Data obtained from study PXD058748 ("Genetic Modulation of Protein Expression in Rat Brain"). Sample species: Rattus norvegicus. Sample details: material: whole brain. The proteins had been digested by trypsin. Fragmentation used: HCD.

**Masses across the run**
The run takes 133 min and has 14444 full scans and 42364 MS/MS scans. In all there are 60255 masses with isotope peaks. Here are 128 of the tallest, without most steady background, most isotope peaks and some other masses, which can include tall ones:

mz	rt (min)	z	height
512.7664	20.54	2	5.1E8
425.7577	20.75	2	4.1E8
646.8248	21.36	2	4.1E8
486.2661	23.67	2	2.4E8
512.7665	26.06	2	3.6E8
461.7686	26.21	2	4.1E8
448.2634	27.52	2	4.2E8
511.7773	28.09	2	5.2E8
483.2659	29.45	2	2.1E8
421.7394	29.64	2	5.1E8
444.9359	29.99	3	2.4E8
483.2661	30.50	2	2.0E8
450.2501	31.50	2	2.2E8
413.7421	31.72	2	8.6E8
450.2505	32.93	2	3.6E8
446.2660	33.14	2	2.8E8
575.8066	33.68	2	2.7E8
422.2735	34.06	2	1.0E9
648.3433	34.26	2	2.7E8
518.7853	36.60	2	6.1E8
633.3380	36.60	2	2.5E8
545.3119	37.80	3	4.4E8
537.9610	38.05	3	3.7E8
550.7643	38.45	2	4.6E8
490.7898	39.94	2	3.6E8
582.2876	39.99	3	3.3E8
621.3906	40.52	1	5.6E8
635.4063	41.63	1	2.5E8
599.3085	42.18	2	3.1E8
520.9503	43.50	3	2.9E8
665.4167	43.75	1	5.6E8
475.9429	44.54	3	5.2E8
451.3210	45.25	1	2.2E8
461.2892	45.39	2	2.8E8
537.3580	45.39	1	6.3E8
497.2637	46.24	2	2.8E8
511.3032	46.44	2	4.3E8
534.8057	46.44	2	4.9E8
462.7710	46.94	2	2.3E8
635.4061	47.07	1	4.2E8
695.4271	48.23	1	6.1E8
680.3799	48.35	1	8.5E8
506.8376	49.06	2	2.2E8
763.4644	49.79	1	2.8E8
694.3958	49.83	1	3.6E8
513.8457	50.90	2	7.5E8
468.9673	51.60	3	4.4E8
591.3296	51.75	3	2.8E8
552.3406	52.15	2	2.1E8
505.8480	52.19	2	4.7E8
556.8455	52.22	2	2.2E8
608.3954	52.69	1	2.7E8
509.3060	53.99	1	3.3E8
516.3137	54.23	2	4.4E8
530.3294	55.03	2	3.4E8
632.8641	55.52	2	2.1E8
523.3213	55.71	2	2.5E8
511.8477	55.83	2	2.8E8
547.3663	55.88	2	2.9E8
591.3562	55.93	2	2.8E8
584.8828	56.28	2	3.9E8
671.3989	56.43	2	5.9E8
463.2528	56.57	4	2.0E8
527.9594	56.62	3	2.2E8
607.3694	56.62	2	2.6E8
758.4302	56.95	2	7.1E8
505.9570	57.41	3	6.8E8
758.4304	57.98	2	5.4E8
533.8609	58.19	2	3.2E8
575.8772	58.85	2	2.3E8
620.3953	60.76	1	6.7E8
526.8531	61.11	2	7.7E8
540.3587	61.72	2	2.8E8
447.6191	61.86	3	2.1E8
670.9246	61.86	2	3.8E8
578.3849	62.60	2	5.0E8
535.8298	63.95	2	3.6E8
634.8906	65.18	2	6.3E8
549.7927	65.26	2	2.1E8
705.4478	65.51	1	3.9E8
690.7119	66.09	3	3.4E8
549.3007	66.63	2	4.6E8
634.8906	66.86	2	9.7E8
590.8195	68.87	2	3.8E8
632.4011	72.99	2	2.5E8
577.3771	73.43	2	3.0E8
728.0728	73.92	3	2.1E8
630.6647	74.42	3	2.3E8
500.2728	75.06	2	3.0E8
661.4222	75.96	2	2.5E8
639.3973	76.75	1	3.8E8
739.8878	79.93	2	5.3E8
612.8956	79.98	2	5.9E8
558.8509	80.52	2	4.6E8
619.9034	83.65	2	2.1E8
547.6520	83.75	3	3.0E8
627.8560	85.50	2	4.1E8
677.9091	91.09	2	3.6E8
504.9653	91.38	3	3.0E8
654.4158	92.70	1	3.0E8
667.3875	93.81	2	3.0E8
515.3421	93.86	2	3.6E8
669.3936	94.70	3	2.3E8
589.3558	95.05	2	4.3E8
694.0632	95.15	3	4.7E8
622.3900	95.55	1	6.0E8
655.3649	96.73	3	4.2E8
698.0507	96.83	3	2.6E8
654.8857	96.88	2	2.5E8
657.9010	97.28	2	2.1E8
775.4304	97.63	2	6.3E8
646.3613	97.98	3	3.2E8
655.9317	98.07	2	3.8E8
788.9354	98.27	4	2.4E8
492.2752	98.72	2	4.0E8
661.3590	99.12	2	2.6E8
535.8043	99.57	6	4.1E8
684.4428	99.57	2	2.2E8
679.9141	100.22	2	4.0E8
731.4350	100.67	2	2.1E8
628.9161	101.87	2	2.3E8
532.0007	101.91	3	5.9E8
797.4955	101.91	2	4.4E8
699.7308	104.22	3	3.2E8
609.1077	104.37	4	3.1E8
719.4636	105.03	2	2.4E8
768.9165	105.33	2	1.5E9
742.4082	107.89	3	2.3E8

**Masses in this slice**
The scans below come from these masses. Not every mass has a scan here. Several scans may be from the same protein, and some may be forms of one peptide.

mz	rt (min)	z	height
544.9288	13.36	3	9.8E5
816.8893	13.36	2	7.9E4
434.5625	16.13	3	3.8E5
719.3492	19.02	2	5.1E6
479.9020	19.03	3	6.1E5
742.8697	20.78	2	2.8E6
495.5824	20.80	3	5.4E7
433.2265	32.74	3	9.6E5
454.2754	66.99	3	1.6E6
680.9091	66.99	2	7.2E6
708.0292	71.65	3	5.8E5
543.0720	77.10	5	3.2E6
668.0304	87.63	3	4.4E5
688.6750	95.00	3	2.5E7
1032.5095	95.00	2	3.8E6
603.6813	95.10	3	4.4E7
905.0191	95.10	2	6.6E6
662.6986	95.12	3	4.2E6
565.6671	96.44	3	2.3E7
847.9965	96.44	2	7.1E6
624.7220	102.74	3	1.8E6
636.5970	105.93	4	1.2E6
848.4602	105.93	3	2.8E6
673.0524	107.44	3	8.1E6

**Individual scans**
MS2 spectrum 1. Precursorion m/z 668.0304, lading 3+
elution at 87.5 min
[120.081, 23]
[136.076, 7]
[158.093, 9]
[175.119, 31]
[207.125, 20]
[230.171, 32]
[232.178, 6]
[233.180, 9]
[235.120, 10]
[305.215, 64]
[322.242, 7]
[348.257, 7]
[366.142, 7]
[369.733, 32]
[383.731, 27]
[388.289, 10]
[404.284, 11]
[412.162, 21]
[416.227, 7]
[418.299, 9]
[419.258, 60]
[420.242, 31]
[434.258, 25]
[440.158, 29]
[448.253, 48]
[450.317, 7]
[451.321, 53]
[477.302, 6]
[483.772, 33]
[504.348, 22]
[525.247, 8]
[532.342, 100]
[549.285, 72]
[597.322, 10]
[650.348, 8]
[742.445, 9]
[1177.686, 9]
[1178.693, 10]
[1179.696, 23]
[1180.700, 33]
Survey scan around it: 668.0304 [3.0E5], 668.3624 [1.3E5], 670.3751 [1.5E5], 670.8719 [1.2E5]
Match: [+304.2071]-NIPHEAFM[+15.9949]YQK[+304.2071] 0.99
Ion assignments: imm. F = 120.081 | imm. Y = 136.076 | internal PH-CO = 207.125 | internal PH = 235.120 | whole tag = 305.215 | b4^2 = 383.731 | b1 = 419.258 | b5^2 = 448.253 | y1 = 451.321 | b6^2 = 483.772 | a2 = 504.348 | b2 = 532.342 | y3 = 742.445

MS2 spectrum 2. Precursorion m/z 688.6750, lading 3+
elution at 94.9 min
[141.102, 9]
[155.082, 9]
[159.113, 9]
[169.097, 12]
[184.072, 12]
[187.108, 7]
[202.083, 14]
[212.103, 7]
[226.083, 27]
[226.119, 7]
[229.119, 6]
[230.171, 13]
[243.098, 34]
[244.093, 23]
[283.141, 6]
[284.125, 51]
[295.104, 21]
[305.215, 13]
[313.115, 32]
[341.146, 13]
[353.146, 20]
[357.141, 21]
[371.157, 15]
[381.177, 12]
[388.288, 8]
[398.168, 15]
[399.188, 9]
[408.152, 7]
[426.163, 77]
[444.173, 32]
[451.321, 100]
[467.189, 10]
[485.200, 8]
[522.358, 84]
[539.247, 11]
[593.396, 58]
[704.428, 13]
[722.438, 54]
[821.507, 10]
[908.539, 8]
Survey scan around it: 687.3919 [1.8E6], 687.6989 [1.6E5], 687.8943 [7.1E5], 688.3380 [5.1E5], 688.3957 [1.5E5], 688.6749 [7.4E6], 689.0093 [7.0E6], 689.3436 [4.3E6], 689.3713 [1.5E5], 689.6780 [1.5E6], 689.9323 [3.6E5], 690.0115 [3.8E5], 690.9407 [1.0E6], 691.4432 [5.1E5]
Match: [+42.0106]-AENSLSDGGPADSVEAAK[+304.2071] 0.99
Ion assignments: internal PA-CO = 141.102 | internal GP = 155.082 | internal SV-CO = 159.113 | internal PA = 169.097 | internal NS-H2O = 184.072 | internal SV = 187.108 | internal NS = 202.083 | internal GGP = 212.103 | internal EN-H2O = 226.083 | internal GPA = 226.119 | internal VE = 229.119 | b2 = 243.098 | internal EN = 244.093 | internal GGPA = 283.141 | internal PAD = 284.125 | whole tag = 305.215 | internal GPAD = 341.146 | b3 = 357.141 | internal PADS = 371.157 | b4-H2O = 426.163 | b4 = 444.173 | y1 = 451.321 | y2 = 522.358 | b5-H2O = 539.247 | y3 = 593.396 | y4-H2O = 704.428 | y4 = 722.438 | y5 = 821.507 | y6 = 908.539

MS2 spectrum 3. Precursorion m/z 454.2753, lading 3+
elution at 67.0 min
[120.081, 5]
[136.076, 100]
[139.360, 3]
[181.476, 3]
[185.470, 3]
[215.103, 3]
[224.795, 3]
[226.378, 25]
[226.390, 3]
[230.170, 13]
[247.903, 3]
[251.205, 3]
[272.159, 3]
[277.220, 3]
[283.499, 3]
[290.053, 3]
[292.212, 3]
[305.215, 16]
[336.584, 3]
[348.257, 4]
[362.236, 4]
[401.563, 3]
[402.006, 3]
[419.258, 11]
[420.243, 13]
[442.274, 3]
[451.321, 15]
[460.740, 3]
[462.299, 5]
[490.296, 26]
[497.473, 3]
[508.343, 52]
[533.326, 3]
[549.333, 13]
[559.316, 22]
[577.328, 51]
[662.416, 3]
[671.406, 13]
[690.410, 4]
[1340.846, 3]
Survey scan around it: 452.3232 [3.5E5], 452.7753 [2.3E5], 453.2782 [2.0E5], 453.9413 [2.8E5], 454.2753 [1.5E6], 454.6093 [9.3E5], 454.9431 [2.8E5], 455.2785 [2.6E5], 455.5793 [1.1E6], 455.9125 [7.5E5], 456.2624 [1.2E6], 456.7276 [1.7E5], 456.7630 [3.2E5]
Match: [+304.2071]-GGASIYGK[+304.2071] 0.99
Ion assignments: imm. Y = 136.076 | internal ASI = 272.159 | whole tag = 305.215 | b1 = 362.236 | b2 = 419.258 | y1 = 451.321 | a3 = 462.299 | b3 = 490.296 | y2 = 508.343 | a4 = 549.333 | b4-H2O = 559.316 | b4 = 577.328 | a5 = 662.416 | y3 = 671.406 | b5 = 690.410

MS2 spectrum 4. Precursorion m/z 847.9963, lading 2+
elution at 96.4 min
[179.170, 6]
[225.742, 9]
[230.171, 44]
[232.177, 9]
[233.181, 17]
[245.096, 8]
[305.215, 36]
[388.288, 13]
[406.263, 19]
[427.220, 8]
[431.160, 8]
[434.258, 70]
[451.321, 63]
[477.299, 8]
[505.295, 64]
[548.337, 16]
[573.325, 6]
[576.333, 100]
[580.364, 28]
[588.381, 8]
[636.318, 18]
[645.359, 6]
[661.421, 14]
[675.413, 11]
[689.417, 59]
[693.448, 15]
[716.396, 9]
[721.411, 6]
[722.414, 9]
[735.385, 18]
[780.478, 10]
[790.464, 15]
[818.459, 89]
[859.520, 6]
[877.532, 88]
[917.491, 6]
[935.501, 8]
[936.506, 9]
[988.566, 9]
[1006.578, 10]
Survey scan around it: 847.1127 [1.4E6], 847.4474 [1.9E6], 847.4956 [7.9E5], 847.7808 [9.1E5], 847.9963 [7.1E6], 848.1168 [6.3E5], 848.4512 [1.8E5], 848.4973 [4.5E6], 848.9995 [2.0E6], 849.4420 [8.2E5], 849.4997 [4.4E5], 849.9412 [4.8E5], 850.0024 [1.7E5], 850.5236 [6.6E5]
Match: [+304.2071]-EAALEPSLEK[+304.2071] 0.99
Ion assignments: whole tag = 305.215 | a1 = 406.263 | internal LEPS = 427.220 | b1 = 434.258 | y1 = 451.321 | a2 = 477.299 | b2 = 505.295 | a3 = 548.337 | b3 = 576.333 | y2 = 580.364 | a4 = 661.421 | b4 = 689.417 | y3 = 693.448 | y4 = 780.478 | a5 = 790.464 | b5 = 818.459 | y5-H2O = 859.520 | y5 = 877.532 | y6-H2O = 988.566 | y6 = 1006.578

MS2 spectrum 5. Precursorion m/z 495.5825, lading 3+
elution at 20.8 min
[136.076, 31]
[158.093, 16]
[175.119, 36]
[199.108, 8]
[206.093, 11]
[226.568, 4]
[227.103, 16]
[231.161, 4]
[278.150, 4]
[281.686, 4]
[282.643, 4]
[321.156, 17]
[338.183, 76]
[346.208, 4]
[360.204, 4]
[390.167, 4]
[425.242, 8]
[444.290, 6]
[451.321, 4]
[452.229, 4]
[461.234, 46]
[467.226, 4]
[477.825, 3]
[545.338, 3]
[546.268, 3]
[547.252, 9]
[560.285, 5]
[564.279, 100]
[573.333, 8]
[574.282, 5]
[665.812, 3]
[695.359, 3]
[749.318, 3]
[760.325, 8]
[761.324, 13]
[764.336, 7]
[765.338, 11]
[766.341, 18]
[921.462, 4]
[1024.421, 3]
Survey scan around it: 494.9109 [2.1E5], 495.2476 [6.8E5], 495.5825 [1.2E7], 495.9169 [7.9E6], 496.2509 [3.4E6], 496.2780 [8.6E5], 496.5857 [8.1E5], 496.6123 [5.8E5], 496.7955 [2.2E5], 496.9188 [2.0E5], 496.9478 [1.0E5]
Match: [+304.2071]-REESDPEYR 0.99
Ion assignments: imm. Y = 136.076 | y1-NH3 = 158.093 | y1 = 175.119 | internal PE-CO = 199.108 | internal PE = 227.103 | b1^2 = 231.161 | y4^2 = 282.643 | y2-NH3 = 321.156 | y2 = 338.183 | b3^2 = 360.204 | internal PEY = 390.167 | b5-H2O^2 = 452.229 | b5^2 = 461.234 | y3 = 467.226 | y4-H2O = 546.268 | y4-NH3 = 547.252 | y4 = 564.279 | b2-NH3 = 573.333 | b7^2 = 574.282 | y6-NH3 = 749.318 | y6 = 766.341 | b5 = 921.462 | y8 = 1024.421

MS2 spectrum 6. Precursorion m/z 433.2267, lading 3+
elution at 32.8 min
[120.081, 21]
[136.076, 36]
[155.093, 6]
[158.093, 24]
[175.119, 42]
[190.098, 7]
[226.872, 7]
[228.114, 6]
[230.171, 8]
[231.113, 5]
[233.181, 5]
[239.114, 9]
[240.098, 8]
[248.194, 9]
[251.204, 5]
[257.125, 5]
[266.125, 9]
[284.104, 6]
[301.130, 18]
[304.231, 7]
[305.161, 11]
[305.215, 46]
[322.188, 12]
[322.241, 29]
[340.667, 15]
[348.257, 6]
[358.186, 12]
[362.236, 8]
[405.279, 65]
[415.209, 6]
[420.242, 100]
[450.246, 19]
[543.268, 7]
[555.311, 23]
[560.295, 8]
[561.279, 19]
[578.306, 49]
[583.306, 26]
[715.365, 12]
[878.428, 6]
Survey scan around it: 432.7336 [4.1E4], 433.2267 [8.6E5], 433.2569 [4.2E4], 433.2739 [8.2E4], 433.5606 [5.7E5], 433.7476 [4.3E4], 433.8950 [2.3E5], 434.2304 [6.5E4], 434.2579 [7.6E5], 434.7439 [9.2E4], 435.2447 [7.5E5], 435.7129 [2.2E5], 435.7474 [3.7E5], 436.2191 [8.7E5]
Match: [+304.2071]-DYHQQFR 0.99
Ion assignments: imm. F = 120.081 | imm. Y = 136.076 | y1-NH3 = 158.093 | y1 = 175.119 | internal QQ = 257.125 | internal HQ = 266.125 | internal YH = 301.130 | y2-NH3 = 305.161 | whole tag = 305.215 | y2 = 322.188 | y5^2 = 358.186 | b1 = 420.242 | y3 = 450.246 | a2 = 555.311 | y4-H2O = 560.295 | y4-NH3 = 561.279 | y4 = 578.306 | b2 = 583.306 | y5 = 715.365 | y6 = 878.428

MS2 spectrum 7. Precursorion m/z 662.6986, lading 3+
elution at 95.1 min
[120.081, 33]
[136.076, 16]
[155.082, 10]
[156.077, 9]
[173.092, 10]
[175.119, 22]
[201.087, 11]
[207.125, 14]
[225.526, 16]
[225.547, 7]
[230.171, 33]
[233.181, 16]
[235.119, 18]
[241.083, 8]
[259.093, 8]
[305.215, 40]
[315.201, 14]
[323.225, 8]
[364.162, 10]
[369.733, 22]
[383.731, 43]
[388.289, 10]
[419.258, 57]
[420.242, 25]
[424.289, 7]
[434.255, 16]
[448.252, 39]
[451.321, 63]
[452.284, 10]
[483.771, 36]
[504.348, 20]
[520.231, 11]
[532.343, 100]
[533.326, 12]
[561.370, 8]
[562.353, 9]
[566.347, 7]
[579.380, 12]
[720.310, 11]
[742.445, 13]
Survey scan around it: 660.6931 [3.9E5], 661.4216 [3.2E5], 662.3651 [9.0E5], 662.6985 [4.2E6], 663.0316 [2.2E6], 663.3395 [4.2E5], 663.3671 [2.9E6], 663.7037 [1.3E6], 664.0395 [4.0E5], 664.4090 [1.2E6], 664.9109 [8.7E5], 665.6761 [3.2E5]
Relative to scan 1, this peptide measures about 16.00 Da lighter. Recurring here: that scan's b1, b2, b4^2, b5^2, b6^2, y1 and y3.
Match: [+304.2071]-NIPHEAFMYQK[+304.2071] 0.99
Ion assignments: imm. F = 120.081 | imm. Y = 136.076 | internal EA-CO = 173.092 | internal EA = 201.087 | internal PH-CO = 207.125 | internal PH = 235.119 | whole tag = 305.215 | internal PHE = 364.162 | b4^2 = 383.731 | b1 = 419.258 | b5^2 = 448.252 | y1 = 451.321 | b6^2 = 483.771 | a2 = 504.348 | b2 = 532.343 | y2-H2O = 561.370 | y2-NH3 = 562.353 | y2 = 579.380 | y3 = 742.445

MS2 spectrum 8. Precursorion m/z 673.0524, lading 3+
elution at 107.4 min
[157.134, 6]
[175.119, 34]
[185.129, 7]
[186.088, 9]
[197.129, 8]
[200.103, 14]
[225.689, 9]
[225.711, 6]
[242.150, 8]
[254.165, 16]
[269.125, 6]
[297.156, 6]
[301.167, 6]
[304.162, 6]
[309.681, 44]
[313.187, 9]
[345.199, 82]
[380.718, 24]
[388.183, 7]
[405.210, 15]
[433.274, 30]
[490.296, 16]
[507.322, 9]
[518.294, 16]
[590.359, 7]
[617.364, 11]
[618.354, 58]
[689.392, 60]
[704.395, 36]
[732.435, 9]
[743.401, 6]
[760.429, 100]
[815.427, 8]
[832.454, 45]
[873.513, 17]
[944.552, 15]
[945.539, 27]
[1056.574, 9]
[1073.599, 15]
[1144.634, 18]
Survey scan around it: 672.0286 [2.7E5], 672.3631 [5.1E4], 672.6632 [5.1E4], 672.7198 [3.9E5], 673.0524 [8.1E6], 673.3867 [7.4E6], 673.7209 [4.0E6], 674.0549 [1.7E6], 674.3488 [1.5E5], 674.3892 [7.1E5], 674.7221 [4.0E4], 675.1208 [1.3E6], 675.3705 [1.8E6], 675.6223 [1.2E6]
Match: [+304.2071]-QGQAALAQLQSVLTER 0.99
Ion assignments: internal AL-CO = 157.134 | y1 = 175.119 | internal AL = 185.129 | internal GQ = 186.088 | internal QA = 200.103 | internal QL = 242.150 | y2 = 304.162 | internal LAQ = 313.187 | y3-NH3 = 388.183 | y3 = 405.210 | b1 = 433.274 | b2 = 490.296 | y4 = 518.294 | a3 = 590.359 | y5 = 617.364 | b3 = 618.354 | b4 = 689.392 | y6 = 704.395 | a5 = 732.435 | b5-NH3 = 743.401 | b5 = 760.429 | y7-NH3 = 815.427 | y7 = 832.454 | b6 = 873.513 | b7 = 944.552 | y8 = 945.539 | y9-NH3 = 1056.574 | y9 = 1073.599 | y10 = 1144.634

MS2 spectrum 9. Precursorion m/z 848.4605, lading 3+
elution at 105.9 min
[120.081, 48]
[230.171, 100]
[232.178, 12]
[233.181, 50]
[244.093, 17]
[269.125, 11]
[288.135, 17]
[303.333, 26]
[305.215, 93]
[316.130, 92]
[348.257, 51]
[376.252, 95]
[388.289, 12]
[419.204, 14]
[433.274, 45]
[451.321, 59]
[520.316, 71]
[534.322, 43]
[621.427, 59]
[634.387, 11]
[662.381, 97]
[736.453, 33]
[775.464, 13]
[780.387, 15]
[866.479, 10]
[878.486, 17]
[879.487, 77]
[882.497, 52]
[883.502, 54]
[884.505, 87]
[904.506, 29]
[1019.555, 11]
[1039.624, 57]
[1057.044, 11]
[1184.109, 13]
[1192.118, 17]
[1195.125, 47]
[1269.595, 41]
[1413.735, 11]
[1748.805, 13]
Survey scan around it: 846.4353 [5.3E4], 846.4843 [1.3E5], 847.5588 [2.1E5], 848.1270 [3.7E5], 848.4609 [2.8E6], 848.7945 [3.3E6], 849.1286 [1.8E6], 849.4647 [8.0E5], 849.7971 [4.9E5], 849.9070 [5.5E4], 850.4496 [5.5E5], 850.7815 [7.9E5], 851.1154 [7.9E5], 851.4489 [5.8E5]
Match: [+304.2071]-AGTQIENIEEDFRDGLK[+304.2071] 0.99
Ion assignments: imm. F = 120.081 | internal EN = 244.093 | whole tag = 305.215 | a1 = 348.257 | b1 = 376.252 | internal DFR = 419.204 | b2 = 433.274 | y1 = 451.321 | y6^2 = 520.316 | b3 = 534.322 | y3 = 621.427 | a4 = 634.387 | b4 = 662.381 | y4 = 736.453 | b5 = 775.464 | b6 = 904.506 | y6 = 1039.624

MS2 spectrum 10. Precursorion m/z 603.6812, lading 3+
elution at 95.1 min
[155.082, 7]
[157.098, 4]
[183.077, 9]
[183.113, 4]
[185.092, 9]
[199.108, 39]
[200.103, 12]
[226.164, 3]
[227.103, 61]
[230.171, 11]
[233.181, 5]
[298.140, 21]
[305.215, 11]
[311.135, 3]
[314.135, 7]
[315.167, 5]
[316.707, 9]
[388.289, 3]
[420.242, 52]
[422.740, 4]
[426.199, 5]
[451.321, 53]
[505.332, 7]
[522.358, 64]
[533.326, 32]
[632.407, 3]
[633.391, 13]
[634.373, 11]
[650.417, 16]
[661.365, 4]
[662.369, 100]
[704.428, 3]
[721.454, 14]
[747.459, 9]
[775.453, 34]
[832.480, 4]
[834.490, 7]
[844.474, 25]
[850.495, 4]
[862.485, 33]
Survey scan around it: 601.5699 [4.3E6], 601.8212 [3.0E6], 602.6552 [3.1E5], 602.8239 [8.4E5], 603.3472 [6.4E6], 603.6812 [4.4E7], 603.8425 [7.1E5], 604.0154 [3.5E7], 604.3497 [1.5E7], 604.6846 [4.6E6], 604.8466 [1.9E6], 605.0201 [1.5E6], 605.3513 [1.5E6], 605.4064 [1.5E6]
Match: [+304.2071]-DIELSPEAQAK[+304.2071] 0.99
Ion assignments: internal SP-CO = 157.098 | internal SP = 185.092 | internal PE-CO = 199.108 | internal AQ = 200.103 | y1^2 = 226.164 | internal PE = 227.103 | internal PEA = 298.140 | whole tag = 305.215 | internal SPE = 314.135 | b1 = 420.242 | internal PEAQ = 426.199 | y1 = 451.321 | a2 = 505.332 | y2 = 522.358 | b2 = 533.326 | y3-H2O = 632.407 | y3-NH3 = 633.391 | a3 = 634.373 | y3 = 650.417 | b3 = 662.369 | y4-NH3 = 704.428 | y4 = 721.454 | a4 = 747.459 | b4 = 775.453 | y5-H2O = 832.480 | a5 = 834.490 | b5-H2O = 844.474 | y5 = 850.495 | b5 = 862.485

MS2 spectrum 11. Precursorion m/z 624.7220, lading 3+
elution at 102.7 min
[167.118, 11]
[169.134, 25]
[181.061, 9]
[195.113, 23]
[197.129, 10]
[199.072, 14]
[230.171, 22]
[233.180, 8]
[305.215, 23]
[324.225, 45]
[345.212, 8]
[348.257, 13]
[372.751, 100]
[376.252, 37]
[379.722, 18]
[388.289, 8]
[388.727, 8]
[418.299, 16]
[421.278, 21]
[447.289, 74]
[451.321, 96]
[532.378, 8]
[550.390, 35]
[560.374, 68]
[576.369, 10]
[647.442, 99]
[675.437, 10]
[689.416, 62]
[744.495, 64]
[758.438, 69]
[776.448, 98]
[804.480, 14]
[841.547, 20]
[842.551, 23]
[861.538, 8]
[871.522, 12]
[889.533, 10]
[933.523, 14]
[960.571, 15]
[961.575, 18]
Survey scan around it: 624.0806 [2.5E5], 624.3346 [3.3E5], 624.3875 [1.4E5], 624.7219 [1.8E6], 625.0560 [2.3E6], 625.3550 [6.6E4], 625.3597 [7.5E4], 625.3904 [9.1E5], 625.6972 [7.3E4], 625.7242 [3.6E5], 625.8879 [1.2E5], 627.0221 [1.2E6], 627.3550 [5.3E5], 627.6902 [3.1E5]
Match: [+304.2071]-AALESIAAPPPVK[+304.2071] 0.99
Ion assignments: internal PP-CO = 167.118 | internal PV-CO = 169.134 | internal PP = 195.113 | internal PV = 197.129 | whole tag = 305.215 | y3^2 = 324.225 | a1 = 348.257 | y4^2 = 372.751 | b1 = 376.252 | y5^2 = 421.278 | b2 = 447.289 | y1 = 451.321 | a3 = 532.378 | y2 = 550.390 | b3 = 560.374 | y3 = 647.442 | b4 = 689.416 | y4 = 744.495 | b5-H2O = 758.438 | b5 = 776.448 | y5 = 841.547 | a6 = 861.538 | b6-H2O = 871.522 | b6 = 889.533 | b7 = 960.571 | b7 M+1 = 961.575

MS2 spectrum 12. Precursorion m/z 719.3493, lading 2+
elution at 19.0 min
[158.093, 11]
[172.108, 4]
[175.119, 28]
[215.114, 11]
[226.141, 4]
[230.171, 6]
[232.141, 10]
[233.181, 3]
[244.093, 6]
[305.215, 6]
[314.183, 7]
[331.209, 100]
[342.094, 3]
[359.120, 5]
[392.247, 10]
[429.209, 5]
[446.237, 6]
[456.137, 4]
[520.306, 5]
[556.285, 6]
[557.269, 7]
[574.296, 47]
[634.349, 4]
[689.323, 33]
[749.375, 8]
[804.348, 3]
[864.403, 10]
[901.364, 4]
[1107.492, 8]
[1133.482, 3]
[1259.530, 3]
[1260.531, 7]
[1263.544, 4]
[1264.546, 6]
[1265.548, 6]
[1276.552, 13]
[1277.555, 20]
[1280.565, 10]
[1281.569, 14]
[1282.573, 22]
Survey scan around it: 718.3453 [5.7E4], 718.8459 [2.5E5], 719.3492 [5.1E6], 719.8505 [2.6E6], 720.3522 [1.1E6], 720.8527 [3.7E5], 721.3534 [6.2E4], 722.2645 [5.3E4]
Match: [+304.2071]-SQNDDQDVGR 0.99
Ion assignments: y1-NH3 = 158.093 | y1 = 175.119 | y2-NH3 = 215.114 | y2 = 232.141 | internal DQ = 244.093 | whole tag = 305.215 | y3-NH3 = 314.183 | y3 = 331.209 | internal DDQ = 359.120 | b1 = 392.247 | y4-NH3 = 429.209 | y4 = 446.237 | b2 = 520.306 | y5-H2O = 556.285 | y5-NH3 = 557.269 | y5 = 574.296 | b3 = 634.349 | y6 = 689.323 | b4 = 749.375 | y7 = 804.348 | b5 = 864.403 | y8-NH3 = 901.364 | b7 = 1107.492

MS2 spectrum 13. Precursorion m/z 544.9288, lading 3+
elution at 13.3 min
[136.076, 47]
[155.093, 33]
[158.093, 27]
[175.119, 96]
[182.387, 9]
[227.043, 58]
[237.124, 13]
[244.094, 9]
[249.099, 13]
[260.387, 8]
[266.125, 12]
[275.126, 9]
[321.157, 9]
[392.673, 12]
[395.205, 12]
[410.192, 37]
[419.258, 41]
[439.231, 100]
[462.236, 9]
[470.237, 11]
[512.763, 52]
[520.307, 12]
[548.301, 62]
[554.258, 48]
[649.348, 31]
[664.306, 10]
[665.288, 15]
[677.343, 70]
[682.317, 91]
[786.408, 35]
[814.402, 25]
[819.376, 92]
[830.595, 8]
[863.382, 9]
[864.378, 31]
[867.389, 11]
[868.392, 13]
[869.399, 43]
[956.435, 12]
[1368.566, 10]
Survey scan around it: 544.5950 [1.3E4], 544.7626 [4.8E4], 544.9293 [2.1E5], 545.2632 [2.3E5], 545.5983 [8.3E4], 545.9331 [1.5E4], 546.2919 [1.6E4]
Match: [+304.2071]-NEEHHQDTYR 0.99
Ion assignments: imm. Y = 136.076 | y1-NH3 = 158.093 | y1 = 175.119 | internal QD = 244.094 | internal HQ = 266.125 | internal HH = 275.126 | y2-NH3 = 321.157 | y6^2 = 410.192 | b1 = 419.258 | y3 = 439.231 | a2 = 520.307 | b2 = 548.301 | y4 = 554.258 | a3 = 649.348 | y5-H2O = 664.306 | y5-NH3 = 665.288 | b3 = 677.343 | y5 = 682.317 | a4 = 786.408 | b4 = 814.402 | y6 = 819.376 | y7 = 956.435

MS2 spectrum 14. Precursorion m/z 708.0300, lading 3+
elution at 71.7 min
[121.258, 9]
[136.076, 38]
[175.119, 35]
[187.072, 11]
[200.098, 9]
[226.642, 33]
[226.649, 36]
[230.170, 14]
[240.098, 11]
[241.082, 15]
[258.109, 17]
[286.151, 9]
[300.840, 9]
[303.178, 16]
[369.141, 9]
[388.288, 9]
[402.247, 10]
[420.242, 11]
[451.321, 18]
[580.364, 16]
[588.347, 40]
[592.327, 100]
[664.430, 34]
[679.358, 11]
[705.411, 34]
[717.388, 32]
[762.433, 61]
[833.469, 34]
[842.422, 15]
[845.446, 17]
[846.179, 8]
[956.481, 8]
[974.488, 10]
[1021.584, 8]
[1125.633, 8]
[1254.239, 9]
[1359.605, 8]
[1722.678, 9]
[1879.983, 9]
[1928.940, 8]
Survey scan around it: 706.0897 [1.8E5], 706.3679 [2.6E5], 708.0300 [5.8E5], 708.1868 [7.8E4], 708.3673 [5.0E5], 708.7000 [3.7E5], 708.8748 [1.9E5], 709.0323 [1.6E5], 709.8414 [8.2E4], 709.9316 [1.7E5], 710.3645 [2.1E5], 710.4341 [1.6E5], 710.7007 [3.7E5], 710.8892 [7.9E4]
Match: [+304.2071]-SAELGAEGEEQESVVQR 0.90
Ion assignments: y1 = 175.119 | internal EG = 187.072 | internal EQ-H2O = 240.098 | internal EQ = 258.109 | y2-NH3 = 286.151 | y2 = 303.178 | y3 = 402.247 | y5 = 588.347 | b3 = 592.327 | b4 = 705.411 | y6 = 717.388 | b5 = 762.433 | b6 = 833.469 | y7 = 845.446 | y8-H2O = 956.481 | y8 = 974.488

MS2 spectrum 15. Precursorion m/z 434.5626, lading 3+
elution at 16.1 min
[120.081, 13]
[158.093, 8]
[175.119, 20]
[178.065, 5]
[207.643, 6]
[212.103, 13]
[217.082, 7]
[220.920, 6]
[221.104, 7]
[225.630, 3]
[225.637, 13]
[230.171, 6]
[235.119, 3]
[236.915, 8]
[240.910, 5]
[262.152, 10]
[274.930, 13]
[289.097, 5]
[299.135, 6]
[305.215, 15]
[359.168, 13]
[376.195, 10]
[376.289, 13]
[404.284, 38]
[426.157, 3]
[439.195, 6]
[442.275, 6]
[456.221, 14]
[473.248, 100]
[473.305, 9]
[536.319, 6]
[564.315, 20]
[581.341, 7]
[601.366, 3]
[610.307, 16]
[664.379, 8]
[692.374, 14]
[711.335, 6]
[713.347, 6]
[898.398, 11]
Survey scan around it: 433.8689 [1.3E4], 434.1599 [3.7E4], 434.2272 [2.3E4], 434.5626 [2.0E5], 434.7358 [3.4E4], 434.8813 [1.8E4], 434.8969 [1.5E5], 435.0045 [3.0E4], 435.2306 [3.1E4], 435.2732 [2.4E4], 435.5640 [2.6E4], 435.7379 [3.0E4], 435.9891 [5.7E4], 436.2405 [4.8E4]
Match: [+304.2071]-VC[+57.0215]QHPNSR 0.99
Ion assignments: y1-NH3 = 158.093 | y1 = 175.119 | internal PN = 212.103 | internal HP = 235.119 | y2 = 262.152 | internal C[+57.0215]Q = 289.097 | internal PNS = 299.135 | whole tag = 305.215 | y3-NH3 = 359.168 | y3 = 376.195 | a1 = 376.289 | b1 = 404.284 | internal C[+57.0215]QH = 426.157 | y4-NH3 = 456.221 | y4 = 473.248 | a2 = 536.319 | b2 = 564.315 | y5 = 610.307 | a3 = 664.379 | b3 = 692.374 | y7 = 898.398

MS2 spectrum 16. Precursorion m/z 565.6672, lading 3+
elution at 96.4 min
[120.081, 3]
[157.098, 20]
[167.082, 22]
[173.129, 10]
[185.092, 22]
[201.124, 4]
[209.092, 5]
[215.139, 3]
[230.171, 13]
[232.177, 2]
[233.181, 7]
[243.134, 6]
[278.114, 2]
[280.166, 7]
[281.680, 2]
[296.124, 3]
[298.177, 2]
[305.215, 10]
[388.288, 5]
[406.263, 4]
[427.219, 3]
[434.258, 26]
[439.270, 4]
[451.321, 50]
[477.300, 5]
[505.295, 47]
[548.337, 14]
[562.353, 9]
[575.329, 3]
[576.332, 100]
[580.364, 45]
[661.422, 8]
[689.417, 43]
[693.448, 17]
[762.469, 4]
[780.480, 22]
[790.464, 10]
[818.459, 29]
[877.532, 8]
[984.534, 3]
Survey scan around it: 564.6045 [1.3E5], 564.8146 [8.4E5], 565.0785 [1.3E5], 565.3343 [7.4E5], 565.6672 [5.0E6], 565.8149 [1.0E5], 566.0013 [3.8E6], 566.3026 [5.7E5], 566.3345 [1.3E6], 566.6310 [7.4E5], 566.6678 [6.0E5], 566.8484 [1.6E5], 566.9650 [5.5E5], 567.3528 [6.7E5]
Same neutral mass as scan 4, at another charge and at about the same time. The peaks in common include scan 4's b3, b4, b5, y1, y2, y3, y4 and y5.
Match: [+304.2071]-EAALEPSLEK[+304.2071] 0.99
Ion assignments: internal PS-CO = 157.098 | internal PS-H2O = 167.082 | internal SL-CO = 173.129 | internal PS = 185.092 | internal SL = 201.124 | internal LE-CO = 215.139 | internal LE = 243.134 | internal PSL-H2O = 280.166 | y2-H2O^2 = 281.680 | internal PSL = 298.177 | whole tag = 305.215 | a1 = 406.263 | internal LEPS = 427.219 | b1 = 434.258 | y5^2 = 439.270 | y1 = 451.321 | a2 = 477.300 | b2 = 505.295 | a3 = 548.337 | y2-H2O = 562.353 | b3 = 576.332 | y2 = 580.364 | a4 = 661.422 | b4 = 689.417 | y3 = 693.448 | y4-H2O = 762.469 | y4 = 780.480 | a5 = 790.464 | b5 = 818.459 | y5 = 877.532 | b7-H2O = 984.534

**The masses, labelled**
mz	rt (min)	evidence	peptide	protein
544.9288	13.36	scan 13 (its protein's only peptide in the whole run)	[+304.2071]-NEEHHQDTYR	Tbc1d22b (rests on one peptide)
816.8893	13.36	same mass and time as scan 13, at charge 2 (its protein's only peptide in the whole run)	[+304.2071]-NEEHHQDTYR	Tbc1d22b (rests on one peptide)
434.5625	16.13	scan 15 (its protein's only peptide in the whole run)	[+304.2071]-VC[+57.0215]QHPNSR	Mon2 (rests on one peptide)
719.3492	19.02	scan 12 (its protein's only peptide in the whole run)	[+304.2071]-SQNDDQDVGR	Map9 (rests on one peptide)
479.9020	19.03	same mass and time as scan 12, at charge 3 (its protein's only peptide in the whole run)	[+304.2071]-SQNDDQDVGR	Map9 (rests on one peptide)
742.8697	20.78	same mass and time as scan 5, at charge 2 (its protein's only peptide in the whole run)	[+304.2071]-REESDPEYR	Wdr7 (rests on one peptide)
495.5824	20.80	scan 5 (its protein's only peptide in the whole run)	[+304.2071]-REESDPEYR	Wdr7 (rests on one peptide)
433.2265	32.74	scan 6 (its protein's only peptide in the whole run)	[+304.2071]-DYHQQFR	Cog4 (rests on one peptide)
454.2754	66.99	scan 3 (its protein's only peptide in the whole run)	[+304.2071]-GGASIYGK[+304.2071]	Ppil1 (rests on one peptide)
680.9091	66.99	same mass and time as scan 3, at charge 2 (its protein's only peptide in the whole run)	[+304.2071]-GGASIYGK[+304.2071]	Ppil1 (rests on one peptide)
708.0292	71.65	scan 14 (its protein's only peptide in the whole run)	[+304.2071]-SAELGAEGEEQESVVQR	Gprasp2 (rests on one peptide)
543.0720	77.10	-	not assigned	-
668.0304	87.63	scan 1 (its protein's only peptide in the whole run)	[+304.2071]-NIPHEAFM[+15.9949]YQK[+304.2071]	Pank4 (rests on one peptide)
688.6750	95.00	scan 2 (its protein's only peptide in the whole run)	[+42.0106]-AENSLSDGGPADSVEAAK[+304.2071]	Nap1l4 (rests on one peptide)
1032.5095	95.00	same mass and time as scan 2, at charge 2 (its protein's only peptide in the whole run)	[+42.0106]-AENSLSDGGPADSVEAAK[+304.2071]	Nap1l4 (rests on one peptide)
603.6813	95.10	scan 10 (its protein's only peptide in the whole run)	[+304.2071]-DIELSPEAQAK[+304.2071]	Mthfd1l (rests on one peptide)
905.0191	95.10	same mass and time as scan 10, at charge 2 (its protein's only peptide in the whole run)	[+304.2071]-DIELSPEAQAK[+304.2071]	Mthfd1l (rests on one peptide)
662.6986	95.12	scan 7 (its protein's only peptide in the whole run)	[+304.2071]-NIPHEAFMYQK[+304.2071]	Pank4 (rests on one peptide)
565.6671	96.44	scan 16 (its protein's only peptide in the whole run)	[+304.2071]-EAALEPSLEK[+304.2071]	Ghitm (rests on one peptide)
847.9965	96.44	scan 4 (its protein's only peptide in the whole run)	[+304.2071]-EAALEPSLEK[+304.2071]	Ghitm (rests on one peptide)
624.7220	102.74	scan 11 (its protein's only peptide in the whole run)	[+304.2071]-AALESIAAPPPVK[+304.2071]	Pm20d2 (rests on one peptide)
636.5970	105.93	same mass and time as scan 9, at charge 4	[+304.2071]-AGTQIENIEEDFRDGLK[+304.2071]	Actn1
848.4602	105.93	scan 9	[+304.2071]-AGTQIENIEEDFRDGLK[+304.2071]	Actn1
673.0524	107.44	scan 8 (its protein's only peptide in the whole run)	[+304.2071]-QGQAALAQLQSVLTER	Tbcc (rests on one peptide)